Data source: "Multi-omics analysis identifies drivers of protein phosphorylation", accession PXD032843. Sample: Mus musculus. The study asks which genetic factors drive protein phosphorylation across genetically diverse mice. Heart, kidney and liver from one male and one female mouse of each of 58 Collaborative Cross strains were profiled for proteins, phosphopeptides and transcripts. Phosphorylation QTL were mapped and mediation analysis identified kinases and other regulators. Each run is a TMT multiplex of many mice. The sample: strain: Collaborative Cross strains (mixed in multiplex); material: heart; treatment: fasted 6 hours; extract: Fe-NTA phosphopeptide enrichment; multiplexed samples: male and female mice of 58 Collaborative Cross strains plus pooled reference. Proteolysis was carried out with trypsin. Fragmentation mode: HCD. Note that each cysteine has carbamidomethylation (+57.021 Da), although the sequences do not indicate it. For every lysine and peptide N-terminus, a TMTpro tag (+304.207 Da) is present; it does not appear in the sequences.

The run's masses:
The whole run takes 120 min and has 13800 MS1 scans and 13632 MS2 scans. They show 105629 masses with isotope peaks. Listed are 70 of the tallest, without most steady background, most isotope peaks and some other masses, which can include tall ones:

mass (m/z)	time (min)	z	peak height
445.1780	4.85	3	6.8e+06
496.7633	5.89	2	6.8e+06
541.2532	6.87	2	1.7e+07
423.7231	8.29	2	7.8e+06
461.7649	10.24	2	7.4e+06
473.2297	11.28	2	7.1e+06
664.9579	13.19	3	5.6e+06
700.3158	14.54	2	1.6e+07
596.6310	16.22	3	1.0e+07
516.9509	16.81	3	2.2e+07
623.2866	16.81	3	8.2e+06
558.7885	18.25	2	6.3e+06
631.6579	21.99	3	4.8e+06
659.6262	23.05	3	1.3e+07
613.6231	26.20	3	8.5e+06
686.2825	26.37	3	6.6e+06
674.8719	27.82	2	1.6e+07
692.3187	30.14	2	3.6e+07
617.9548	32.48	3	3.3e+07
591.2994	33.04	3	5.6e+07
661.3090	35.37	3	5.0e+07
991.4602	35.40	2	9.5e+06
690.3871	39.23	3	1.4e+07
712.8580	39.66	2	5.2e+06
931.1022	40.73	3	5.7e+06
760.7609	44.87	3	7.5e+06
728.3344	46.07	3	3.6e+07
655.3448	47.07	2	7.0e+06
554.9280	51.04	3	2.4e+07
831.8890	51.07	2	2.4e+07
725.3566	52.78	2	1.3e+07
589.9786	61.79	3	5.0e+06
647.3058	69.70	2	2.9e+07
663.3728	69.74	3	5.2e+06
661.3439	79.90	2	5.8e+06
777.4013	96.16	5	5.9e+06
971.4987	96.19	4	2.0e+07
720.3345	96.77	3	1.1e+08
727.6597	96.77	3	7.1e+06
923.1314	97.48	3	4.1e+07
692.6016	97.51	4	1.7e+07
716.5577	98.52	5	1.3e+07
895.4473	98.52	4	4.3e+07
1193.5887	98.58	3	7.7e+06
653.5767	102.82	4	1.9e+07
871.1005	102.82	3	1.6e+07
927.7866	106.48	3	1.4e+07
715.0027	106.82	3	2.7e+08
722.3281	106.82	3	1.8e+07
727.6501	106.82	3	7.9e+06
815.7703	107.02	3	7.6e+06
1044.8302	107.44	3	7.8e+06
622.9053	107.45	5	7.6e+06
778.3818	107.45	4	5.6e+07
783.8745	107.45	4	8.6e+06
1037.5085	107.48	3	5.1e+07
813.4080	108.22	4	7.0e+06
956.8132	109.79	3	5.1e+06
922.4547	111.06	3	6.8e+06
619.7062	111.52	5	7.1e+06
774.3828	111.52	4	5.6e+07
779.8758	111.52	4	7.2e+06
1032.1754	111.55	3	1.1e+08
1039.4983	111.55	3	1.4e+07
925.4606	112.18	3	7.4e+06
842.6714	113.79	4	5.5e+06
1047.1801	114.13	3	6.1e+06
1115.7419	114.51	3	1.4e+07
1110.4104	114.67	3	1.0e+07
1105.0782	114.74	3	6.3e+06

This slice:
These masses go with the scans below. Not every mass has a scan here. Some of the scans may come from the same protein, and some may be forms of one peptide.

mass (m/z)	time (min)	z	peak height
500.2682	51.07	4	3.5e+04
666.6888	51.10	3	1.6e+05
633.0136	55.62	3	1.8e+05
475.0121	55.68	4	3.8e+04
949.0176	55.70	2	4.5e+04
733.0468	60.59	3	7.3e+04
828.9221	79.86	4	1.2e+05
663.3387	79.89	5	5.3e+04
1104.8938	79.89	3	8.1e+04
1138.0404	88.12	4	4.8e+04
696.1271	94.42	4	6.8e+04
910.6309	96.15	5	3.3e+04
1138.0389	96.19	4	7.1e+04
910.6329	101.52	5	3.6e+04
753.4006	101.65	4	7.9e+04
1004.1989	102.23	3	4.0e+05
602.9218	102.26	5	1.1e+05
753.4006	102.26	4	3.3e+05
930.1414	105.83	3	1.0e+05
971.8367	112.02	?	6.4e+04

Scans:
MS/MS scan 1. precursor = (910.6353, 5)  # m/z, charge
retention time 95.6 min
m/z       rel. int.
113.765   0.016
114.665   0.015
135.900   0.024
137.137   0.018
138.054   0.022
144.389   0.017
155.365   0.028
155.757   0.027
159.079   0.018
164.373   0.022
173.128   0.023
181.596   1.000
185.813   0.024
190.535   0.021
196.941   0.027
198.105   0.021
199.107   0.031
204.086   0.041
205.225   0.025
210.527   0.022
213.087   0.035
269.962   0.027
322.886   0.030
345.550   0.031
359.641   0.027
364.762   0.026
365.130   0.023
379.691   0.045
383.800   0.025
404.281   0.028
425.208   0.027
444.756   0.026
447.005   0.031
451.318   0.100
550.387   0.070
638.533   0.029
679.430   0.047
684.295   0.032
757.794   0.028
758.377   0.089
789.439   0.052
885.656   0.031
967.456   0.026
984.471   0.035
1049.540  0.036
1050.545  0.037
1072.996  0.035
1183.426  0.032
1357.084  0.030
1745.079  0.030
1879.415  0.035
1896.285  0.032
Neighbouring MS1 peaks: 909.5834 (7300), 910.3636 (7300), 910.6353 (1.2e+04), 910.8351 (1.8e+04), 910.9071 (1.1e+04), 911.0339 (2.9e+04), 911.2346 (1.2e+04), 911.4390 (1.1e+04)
Top candidate: VQGEAVSNIQENTQT(+79.97)PTVQEESEEEEVDETGVEVK - less likely or VQGEAVS(+79.97)NIQENTQTPTVQEESEEEEVDETGVEVK - less likely or VQGEAVSNIQENTQTPTVQEESEEEEVDET(+79.97)GVEVK - less likely or VQGEAVSNIQENTQTPTVQEES(+79.97)EEEEVDETGVEVK - less likely
Protein: Nascent polypeptide-associated complex subunit alpha, muscle-specific form (Naca, P70670), if the peptide is right
Identified fragments for the leading candidate:
- 404.281: b1
- 451.318: y1
- 550.387: y2
- 679.430: y3
- 789.439: b5

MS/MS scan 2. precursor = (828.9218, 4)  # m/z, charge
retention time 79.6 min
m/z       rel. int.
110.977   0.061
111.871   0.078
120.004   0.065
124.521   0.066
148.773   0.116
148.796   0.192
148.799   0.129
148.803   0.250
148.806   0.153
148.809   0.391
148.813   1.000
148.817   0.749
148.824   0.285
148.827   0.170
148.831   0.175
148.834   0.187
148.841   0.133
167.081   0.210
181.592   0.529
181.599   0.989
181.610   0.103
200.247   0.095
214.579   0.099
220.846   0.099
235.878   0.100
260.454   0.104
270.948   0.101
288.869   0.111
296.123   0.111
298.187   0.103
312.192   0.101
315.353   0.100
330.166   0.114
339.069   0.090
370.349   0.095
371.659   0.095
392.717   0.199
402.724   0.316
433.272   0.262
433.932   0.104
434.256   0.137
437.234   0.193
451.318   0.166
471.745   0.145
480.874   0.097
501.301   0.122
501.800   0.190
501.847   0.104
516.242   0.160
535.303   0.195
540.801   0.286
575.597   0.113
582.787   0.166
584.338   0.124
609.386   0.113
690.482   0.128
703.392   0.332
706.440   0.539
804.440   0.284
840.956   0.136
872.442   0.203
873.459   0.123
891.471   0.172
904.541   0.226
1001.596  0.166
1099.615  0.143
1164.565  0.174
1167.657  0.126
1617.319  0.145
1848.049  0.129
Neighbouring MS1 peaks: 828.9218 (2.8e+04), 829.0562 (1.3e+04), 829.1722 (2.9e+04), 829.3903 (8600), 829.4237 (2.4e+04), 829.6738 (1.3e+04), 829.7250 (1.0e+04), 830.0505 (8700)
Top candidate: ETPATSSEGVTAVPSEISPS(+79.97)PPTPASK - highly likely
Protein: Nascent polypeptide-associated complex subunit alpha, muscle-specific form (Naca, P70670)
Identified fragments:
- 330.166: SEI internal
- 434.256: b1
- 451.318: y1
- 501.301: y7²⁺
- 535.303: b2
- 584.338: y9-H3PO4²⁺
- 609.386: y3
- 703.392: b4
- 706.440: y4
- 804.440: b5
- 840.956: y14-H3PO4²⁺
- 873.459: b6-H2O
- 891.471: b6
- 904.541: y6
- 1001.596: y7
- 1164.565: b9
- 1167.657: y9-H3PO4

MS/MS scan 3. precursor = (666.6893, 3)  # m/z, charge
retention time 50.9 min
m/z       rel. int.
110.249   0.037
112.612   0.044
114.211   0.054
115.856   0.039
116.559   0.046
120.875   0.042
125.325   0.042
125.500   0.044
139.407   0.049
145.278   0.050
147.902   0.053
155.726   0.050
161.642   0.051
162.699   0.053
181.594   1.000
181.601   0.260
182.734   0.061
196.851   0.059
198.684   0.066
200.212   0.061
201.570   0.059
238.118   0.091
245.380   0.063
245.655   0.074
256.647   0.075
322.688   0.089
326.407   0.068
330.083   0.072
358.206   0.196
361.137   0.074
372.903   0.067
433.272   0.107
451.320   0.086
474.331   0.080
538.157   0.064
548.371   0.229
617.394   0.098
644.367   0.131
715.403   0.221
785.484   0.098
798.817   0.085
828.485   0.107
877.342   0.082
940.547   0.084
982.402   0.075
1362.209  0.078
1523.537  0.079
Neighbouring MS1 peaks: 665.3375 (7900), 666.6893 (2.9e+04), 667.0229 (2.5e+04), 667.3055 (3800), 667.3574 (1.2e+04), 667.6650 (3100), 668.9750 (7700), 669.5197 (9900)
Top candidate: GAPNALAESPAS(+79.97)PK - highly likely or GAPNALAES(+79.97)PASPK - less likely
Protein: Nascent polypeptide-associated complex subunit alpha, muscle-specific form (Naca, P70670)
Identified fragments for the leading candidate:
- 433.272: b2
- 451.320: y1
- 548.371: y2
- 617.394: y3-H3PO4
- 644.367: b4
- 715.403: b5
- 785.484: y5-H3PO4
- 828.485: b6

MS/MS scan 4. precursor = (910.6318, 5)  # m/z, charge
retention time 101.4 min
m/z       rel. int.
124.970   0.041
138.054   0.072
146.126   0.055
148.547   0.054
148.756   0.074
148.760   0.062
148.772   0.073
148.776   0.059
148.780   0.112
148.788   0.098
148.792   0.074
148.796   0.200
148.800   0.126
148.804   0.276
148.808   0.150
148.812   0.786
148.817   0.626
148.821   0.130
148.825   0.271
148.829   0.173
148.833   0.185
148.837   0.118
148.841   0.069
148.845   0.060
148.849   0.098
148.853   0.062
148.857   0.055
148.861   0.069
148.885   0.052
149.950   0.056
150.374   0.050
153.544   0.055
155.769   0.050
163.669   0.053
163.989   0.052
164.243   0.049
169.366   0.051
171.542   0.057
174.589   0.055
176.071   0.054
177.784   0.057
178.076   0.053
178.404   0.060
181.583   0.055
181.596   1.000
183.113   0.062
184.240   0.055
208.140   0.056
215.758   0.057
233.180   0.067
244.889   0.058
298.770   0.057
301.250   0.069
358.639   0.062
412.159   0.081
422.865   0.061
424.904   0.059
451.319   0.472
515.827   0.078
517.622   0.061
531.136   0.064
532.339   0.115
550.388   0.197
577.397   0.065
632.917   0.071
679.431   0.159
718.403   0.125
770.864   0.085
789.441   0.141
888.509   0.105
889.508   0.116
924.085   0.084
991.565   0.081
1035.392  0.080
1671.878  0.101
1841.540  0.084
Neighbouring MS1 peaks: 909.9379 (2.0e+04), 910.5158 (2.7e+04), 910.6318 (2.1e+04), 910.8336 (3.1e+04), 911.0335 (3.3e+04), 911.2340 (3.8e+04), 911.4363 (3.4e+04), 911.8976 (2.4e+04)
Top candidate: VQGEAVS(+79.97)NIQENTQTPTVQEESEEEEVDETGVEVK - less likely or VQGEAVSNIQENTQT(+79.97)PTVQEESEEEEVDETGVEVK - less likely or VQGEAVSNIQENTQTPTVQEESEEEEVDET(+79.97)GVEVK - less likely or VQGEAVSNIQENTQTPTVQEES(+79.97)EEEEVDETGVEVK - less likely
Protein: Nascent polypeptide-associated complex subunit alpha, muscle-specific form (Naca, P70670), if the peptide is right
Identified fragments for the leading candidate:
- 451.319: y1
- 532.339: b2
- 550.388: y2
- 679.431: y3
- 718.403: b4
- 789.441: b5
- 888.509: b6
- 889.508: b6 iso1

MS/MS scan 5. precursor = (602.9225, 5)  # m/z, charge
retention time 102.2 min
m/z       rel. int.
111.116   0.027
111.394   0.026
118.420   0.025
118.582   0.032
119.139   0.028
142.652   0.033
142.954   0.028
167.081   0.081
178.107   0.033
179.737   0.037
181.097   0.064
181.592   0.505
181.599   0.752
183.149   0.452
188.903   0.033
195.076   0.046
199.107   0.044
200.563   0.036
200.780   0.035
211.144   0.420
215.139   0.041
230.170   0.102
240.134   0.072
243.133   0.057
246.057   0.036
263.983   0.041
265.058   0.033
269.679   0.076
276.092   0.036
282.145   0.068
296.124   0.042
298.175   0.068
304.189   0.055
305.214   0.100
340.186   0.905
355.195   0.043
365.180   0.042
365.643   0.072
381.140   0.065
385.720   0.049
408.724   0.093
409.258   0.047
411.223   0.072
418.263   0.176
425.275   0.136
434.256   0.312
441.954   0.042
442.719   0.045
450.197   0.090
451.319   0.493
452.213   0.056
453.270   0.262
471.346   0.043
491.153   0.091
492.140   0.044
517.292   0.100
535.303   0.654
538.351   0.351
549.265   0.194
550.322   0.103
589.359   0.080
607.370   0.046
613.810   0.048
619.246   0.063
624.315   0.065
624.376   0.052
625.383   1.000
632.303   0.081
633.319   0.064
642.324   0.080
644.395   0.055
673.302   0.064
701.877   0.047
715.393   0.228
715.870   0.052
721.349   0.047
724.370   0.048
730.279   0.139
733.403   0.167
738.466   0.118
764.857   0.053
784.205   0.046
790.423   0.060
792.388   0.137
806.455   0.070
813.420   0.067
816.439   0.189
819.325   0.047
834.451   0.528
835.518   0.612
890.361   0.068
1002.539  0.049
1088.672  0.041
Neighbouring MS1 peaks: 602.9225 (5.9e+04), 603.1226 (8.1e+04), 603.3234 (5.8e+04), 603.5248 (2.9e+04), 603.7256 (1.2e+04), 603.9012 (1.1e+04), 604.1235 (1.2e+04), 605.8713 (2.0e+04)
Top candidate: ETPTTPS(+79.97)PEGVTAAPLEIPISSK - highly likely
Protein: Nascent polypeptide-associated complex subunit alpha, muscle-specific form (Naca, P70670)
Identified fragments:
- 181.097: TP-H2O internal
- 183.149: PL-CO internal
- 199.107: TP internal
- 211.144: PL internal
- 215.139: LE-CO internal
- 240.134: AAP internal
- 243.133: LE internal
- 265.058: PS(+79.97) internal
- 269.679: y2²⁺
- 298.175: PIS internal
- 304.189: y3-H2O²⁺
- 305.214: intact tag
- 340.186: PLE internal
- 409.258: y5-H2O²⁺
- 411.223: APLE internal
- 418.263: y5²⁺
- 434.256: b1
- 451.319: y1
- 453.270: PLEI internal
- 491.153: PS(+79.97)PE internal
- 517.292: b2-H2O
- 535.303: b2
- 538.351: y2
- 550.322: PLEIP internal
- 607.370: y3-H2O
- 625.383: y3
- 644.395: y9²⁺
- 715.393: b4-H2O
- 733.403: b4
- 738.466: y4
- 806.455: a5
- 816.439: b5-H2O
- 834.451: b5
- 835.518: y5

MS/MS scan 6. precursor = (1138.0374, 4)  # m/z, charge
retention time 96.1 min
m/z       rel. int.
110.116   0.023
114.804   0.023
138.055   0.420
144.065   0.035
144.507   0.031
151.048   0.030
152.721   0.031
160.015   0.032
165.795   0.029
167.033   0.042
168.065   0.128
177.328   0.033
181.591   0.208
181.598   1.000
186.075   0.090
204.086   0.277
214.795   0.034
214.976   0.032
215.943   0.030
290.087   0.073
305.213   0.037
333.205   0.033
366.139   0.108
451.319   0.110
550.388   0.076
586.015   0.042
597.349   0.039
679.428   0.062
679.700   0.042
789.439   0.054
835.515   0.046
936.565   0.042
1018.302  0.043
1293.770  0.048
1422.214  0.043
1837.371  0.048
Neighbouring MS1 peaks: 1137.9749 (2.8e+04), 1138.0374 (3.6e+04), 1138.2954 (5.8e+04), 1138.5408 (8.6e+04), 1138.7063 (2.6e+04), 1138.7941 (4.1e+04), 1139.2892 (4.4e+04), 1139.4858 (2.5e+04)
Top candidate: VQGEAVSNIQENTQT(+79.97)PTVQEESEEEEVDETGVEVK - less likely or VQGEAVS(+79.97)NIQENTQTPTVQEESEEEEVDETGVEVK - less likely or VQGEAVSNIQENTQTPTVQEES(+79.97)EEEEVDETGVEVK - less likely or VQGEAVSNIQENT(+79.97)QTPTVQEESEEEEVDETGVEVK - less likely
Protein: Nascent polypeptide-associated complex subunit alpha, muscle-specific form (Naca, P70670), if the peptide is right
Identified fragments for the leading candidate:
- 305.213: intact tag
- 451.319: y1
- 550.388: y2
- 679.428: y3
- 789.439: b5
- 835.515: y5
- 936.565: y6

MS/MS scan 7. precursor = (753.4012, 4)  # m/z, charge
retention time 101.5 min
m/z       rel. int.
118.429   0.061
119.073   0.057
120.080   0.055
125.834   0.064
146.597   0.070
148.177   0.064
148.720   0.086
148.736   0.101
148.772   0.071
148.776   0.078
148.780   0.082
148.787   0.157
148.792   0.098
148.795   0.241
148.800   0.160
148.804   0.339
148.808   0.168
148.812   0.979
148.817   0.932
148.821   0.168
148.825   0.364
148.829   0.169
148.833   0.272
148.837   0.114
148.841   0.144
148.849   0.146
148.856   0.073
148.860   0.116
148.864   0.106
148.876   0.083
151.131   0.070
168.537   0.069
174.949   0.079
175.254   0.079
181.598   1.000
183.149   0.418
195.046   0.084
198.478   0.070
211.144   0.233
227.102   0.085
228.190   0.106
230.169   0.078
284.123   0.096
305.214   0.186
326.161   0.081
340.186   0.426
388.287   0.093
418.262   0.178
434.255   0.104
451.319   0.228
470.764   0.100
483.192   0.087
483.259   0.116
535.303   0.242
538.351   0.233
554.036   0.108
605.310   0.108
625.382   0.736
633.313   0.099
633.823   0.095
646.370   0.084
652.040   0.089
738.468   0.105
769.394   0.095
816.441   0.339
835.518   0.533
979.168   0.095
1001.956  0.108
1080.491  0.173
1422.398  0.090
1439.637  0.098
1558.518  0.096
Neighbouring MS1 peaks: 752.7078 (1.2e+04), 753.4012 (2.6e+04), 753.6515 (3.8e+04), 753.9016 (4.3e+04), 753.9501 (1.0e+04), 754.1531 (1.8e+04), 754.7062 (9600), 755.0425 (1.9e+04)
Top candidate: ETPTT(+79.97)PSPEGVTAAPLEIPISSK - about even or ETPT(+79.97)TPSPEGVTAAPLEIPISSK - less likely or ETPTTPS(+79.97)PEGVTAAPLEIPISSK - less likely
Protein: Nascent polypeptide-associated complex subunit alpha, muscle-specific form (Naca, P70670)
Identified fragments for the leading candidate:
- 284.123: PEG internal
- 305.214: intact tag
- 340.186: PLE internal
- 418.262: y5²⁺
- 434.255: b1
- 451.319: y1
- 535.303: b2
- 538.351: y2
- 625.382: y3
- 738.468: y4
- 816.441: b5-H3PO4
- 835.518: y5
- 1080.491: b7-H2O

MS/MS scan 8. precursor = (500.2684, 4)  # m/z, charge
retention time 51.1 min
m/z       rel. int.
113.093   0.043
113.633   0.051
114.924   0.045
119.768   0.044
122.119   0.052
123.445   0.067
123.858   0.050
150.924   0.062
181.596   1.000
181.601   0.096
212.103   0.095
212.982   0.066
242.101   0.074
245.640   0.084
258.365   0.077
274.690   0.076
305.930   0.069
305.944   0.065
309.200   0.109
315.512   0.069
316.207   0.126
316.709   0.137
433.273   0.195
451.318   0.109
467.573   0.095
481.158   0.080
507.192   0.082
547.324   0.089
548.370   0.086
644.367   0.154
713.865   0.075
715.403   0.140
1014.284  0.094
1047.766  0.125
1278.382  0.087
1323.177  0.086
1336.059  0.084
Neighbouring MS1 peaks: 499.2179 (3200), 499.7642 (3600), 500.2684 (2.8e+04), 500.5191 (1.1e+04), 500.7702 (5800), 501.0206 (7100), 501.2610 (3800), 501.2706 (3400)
Same neutral mass as scan 3, in a different charge state and at about the same time. Shared peaks include that scan's b2, b4, b5, y1 and y2.
Top candidate: GAPNALAESPAS(+79.97)PK - more likely than not or GAPNALAES(+79.97)PASPK - less likely
Protein: Nascent polypeptide-associated complex subunit alpha, muscle-specific form (Naca, P70670)
Identified fragments for the leading candidate:
- 274.690: y2²⁺
- 309.200: y3-H3PO4²⁺
- 433.273: b2
- 451.318: y1
- 548.370: y2
- 644.367: b4
- 715.403: b5

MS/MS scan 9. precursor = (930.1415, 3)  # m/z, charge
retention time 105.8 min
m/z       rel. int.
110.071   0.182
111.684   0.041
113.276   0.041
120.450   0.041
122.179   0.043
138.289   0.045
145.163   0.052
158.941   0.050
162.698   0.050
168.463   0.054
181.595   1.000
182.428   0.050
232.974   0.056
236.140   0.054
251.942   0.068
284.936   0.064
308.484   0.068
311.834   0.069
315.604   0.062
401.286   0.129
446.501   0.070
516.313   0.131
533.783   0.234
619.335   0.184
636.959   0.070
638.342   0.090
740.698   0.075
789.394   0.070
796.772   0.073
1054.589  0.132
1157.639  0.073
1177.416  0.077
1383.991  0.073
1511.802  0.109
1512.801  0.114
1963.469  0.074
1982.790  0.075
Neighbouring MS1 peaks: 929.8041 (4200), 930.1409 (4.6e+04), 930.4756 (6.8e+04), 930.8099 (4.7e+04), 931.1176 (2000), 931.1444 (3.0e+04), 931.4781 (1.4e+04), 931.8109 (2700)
Top candidate: SSS(+79.97)APNVHINTIEPVNIDDLIR - less likely or S(+79.97)SSAPNVHINTIEPVNIDDLIR - less likely or SS(+79.97)SAPNVHINTIEPVNIDDLIR - less likely
Protein: Serine/threonine-protein kinase B-raf (Braf, P28028)
Identified fragments for the leading candidate:
- 110.071: imm. H
- 401.286: y3
- 516.313: y4
- 533.783: b8-H3PO4²⁺
- 619.335: b4-H3PO4
- 1054.589: y9
- 1511.802: y13
- 1512.801: y13 iso1

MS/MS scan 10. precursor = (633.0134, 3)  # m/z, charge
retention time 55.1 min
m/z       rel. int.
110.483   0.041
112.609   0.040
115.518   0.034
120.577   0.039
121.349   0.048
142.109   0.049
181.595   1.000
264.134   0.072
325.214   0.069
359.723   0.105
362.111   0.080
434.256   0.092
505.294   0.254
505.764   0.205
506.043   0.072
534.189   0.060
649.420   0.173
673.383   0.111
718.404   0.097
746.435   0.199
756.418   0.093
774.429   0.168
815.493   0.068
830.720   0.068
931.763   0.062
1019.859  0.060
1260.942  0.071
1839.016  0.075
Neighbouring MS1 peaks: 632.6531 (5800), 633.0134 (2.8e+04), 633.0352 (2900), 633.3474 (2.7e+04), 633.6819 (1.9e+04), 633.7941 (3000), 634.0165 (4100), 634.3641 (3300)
Top candidate: EAPATLPPS(+79.97)PTK - almost certain
Protein: Nascent polypeptide-associated complex subunit alpha, muscle-specific form (Naca, P70670)
Identified fragments:
- 325.214: y3²⁺
- 359.723: y4-H3PO4²⁺
- 362.111: PPS(+79.97) internal
- 434.256: b1
- 505.294: b2
- 505.764: y6²⁺
- 649.420: y3
- 673.383: b4
- 746.435: a5
- 756.418: b5-H2O
- 774.429: b5
- 815.493: y5-H3PO4

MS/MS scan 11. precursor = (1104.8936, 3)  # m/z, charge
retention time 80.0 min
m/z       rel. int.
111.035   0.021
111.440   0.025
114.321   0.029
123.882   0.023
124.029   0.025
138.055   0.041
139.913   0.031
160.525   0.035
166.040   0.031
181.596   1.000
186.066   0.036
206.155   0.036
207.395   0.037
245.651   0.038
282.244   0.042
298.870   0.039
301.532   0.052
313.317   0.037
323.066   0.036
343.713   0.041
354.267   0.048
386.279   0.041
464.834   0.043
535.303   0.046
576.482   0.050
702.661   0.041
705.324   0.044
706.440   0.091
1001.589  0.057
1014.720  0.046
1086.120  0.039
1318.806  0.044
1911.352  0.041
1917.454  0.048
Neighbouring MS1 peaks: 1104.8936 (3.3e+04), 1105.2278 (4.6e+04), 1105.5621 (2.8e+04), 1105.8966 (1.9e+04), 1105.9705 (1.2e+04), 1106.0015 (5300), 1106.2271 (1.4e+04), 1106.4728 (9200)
Top candidate: ETPATSSEGVTAVPSEIS(+79.97)PSPPTPASK - less likely or ETPATSSEGVTAVPSEISPS(+79.97)PPTPASK - less likely or ETPATS(+79.97)SEGVTAVPSEISPSPPTPASK - less likely
Protein: Nascent polypeptide-associated complex subunit alpha, muscle-specific form (Naca, P70670), if the peptide is right
Identified fragments for the leading candidate:
- 535.303: b2
- 706.440: y4
- 1001.589: y7

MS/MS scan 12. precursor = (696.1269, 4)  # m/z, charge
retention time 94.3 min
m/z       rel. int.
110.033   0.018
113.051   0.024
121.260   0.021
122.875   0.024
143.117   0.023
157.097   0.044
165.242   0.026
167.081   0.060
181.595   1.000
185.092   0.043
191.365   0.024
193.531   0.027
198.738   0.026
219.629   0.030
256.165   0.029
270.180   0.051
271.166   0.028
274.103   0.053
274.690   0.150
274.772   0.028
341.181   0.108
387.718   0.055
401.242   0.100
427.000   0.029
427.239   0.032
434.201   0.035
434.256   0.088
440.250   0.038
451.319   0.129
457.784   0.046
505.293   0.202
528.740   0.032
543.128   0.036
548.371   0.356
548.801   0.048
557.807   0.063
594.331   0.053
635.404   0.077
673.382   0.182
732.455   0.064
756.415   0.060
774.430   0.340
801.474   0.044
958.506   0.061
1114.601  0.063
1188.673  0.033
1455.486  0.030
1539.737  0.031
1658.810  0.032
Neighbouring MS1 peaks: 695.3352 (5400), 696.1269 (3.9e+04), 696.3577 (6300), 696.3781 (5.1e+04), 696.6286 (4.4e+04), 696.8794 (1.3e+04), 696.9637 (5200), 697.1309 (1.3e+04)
Top candidate: EAPATPSVGVIAVSGEIS(+79.97)PSPK - almost certain
Protein: Nascent polypeptide-associated complex subunit alpha, muscle-specific form (Naca, P70670)
Identified fragments:
- 157.097: VG internal
- 167.081: PS-H2O internal
- 185.092: PS internal
- 256.165: VGV internal
- 270.180: GVI internal
- 274.103: SGE internal
- 274.690: y2²⁺
- 341.181: APAT internal
- 401.242: y5-H3PO4²⁺
- 434.256: b1
- 440.250: PSVGV internal
- 451.319: y1
- 457.784: y6-H3PO4²⁺
- 505.293: b2
- 548.371: y2
- 594.331: y9-H3PO4²⁺
- 635.404: y3
- 673.382: b4
- 732.455: y4
- 756.415: b5-H2O
- 774.430: b5
- 801.474: y5-H3PO4
- 958.506: b7
- 1114.601: b9

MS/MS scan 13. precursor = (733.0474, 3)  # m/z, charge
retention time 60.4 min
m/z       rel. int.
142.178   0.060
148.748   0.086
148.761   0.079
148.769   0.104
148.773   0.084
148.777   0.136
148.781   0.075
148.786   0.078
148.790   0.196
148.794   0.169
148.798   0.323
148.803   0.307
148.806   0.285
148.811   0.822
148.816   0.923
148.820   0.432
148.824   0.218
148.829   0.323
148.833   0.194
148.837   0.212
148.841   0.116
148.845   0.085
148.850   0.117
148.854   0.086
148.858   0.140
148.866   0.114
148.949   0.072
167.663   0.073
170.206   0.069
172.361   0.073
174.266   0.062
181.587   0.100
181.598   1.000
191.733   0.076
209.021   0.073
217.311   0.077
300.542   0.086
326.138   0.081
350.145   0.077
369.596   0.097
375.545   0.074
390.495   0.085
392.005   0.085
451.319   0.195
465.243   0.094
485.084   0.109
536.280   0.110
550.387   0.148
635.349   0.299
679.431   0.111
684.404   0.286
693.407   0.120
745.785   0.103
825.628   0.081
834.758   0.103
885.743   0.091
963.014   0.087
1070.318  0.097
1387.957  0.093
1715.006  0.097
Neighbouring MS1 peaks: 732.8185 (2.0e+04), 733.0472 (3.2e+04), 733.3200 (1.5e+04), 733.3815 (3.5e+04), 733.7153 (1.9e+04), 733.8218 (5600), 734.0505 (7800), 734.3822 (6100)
Top candidate: CAVPHSS(+79.97)PNLAEVK - about even or CAVPHS(+79.97)SPNLAEVK - less likely
Protein: Protein deacetylase HDAC6 (Hdac6, Q9Z2V5)
Identified fragments for the leading candidate:
- 451.319: y1
- 465.243: b1
- 536.280: b2
- 550.387: y2
- 635.349: b3
- 679.431: y3

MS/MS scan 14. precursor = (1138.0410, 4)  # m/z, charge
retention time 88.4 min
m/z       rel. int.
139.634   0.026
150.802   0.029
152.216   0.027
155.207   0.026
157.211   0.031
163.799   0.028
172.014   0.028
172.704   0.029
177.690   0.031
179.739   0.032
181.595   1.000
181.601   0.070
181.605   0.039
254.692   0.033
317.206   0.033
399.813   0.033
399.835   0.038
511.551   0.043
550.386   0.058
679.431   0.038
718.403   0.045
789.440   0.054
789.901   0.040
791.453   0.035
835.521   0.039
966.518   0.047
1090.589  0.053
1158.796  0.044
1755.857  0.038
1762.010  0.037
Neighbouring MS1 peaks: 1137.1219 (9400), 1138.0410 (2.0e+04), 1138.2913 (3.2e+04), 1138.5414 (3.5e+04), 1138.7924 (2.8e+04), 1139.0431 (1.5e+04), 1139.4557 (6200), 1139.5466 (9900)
Top candidate: VQGEAVSNIQENTQT(+79.97)PTVQEESEEEEVDETGVEVK - less likely or VQGEAVS(+79.97)NIQENTQTPTVQEESEEEEVDETGVEVK - less likely or VQGEAVSNIQENTQTPTVQEES(+79.97)EEEEVDETGVEVK - less likely or VQGEAVSNIQENTQTPTVQEESEEEEVDET(+79.97)GVEVK - less likely
Protein: Nascent polypeptide-associated complex subunit alpha, muscle-specific form (Naca, P70670), if the peptide is right
Identified fragments for the leading candidate:
- 550.386: y2
- 679.431: y3
- 718.403: b4
- 789.440: b5
- 835.521: y5

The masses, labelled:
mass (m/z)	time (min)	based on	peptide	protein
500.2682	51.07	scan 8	GAPNALAESPAS(+79.97)PK (site uncertain)	Naca
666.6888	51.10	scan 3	GAPNALAESPAS(+79.97)PK (site uncertain)	Naca
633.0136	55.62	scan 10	EAPATLPPS(+79.97)PTK	Naca
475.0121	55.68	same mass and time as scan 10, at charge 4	EAPATLPPS(+79.97)PTK	Naca
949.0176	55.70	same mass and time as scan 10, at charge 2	EAPATLPPS(+79.97)PTK	Naca
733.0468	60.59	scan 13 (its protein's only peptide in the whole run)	CAVPHSS(+79.97)PNLAEVK (site uncertain)	Hdac6 (rests on one peptide)
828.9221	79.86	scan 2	ETPATSSEGVTAVPSEISPS(+79.97)PPTPASK	Naca
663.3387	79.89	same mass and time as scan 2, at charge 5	ETPATSSEGVTAVPSEISPS(+79.97)PPTPASK	Naca
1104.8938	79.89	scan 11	ETPATSSEGVTAVPSEIS(+79.97)PSPPTPASK (only a guess)	Naca, if the peptide is right
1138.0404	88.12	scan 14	VQGEAVSNIQENTQT(+79.97)PTVQEESEEEEVDETGVEVK (only a guess)	Naca, if the peptide is right
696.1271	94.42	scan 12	EAPATPSVGVIAVSGEIS(+79.97)PSPK	Naca
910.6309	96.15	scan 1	VQGEAVSNIQENTQT(+79.97)PTVQEESEEEEVDETGVEVK (only a guess)	Naca, if the peptide is right
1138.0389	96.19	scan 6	VQGEAVSNIQENTQT(+79.97)PTVQEESEEEEVDETGVEVK (only a guess)	Naca, if the peptide is right
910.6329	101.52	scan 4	VQGEAVS(+79.97)NIQENTQTPTVQEESEEEEVDETGVEVK (only a guess)	Naca, if the peptide is right
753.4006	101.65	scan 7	ETPTT(+79.97)PSPEGVTAAPLEIPISSK (site uncertain)	Naca
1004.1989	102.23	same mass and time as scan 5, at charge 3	ETPTTPS(+79.97)PEGVTAAPLEIPISSK	Naca
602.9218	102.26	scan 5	ETPTTPS(+79.97)PEGVTAAPLEIPISSK	Naca
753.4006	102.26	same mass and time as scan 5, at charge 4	ETPTTPS(+79.97)PEGVTAAPLEIPISSK	Naca
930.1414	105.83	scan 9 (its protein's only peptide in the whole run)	SSS(+79.97)APNVHINTIEPVNIDDLIR (site uncertain)	Braf (rests on one peptide)
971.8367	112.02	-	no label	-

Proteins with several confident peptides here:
- Scans 2, 3, 5, 7, 8, 10 and 12: 5 peptides of Nascent polypeptide-associated complex subunit alpha, muscle-specific form (Naca, P70670). These scans cover residues 1189-1210, 1238-1264, 1274-1287, 1394-1416 and 1571-1582 of its 2187 residues. Scans 1, 4, 6, 11 and 14 may belong here too.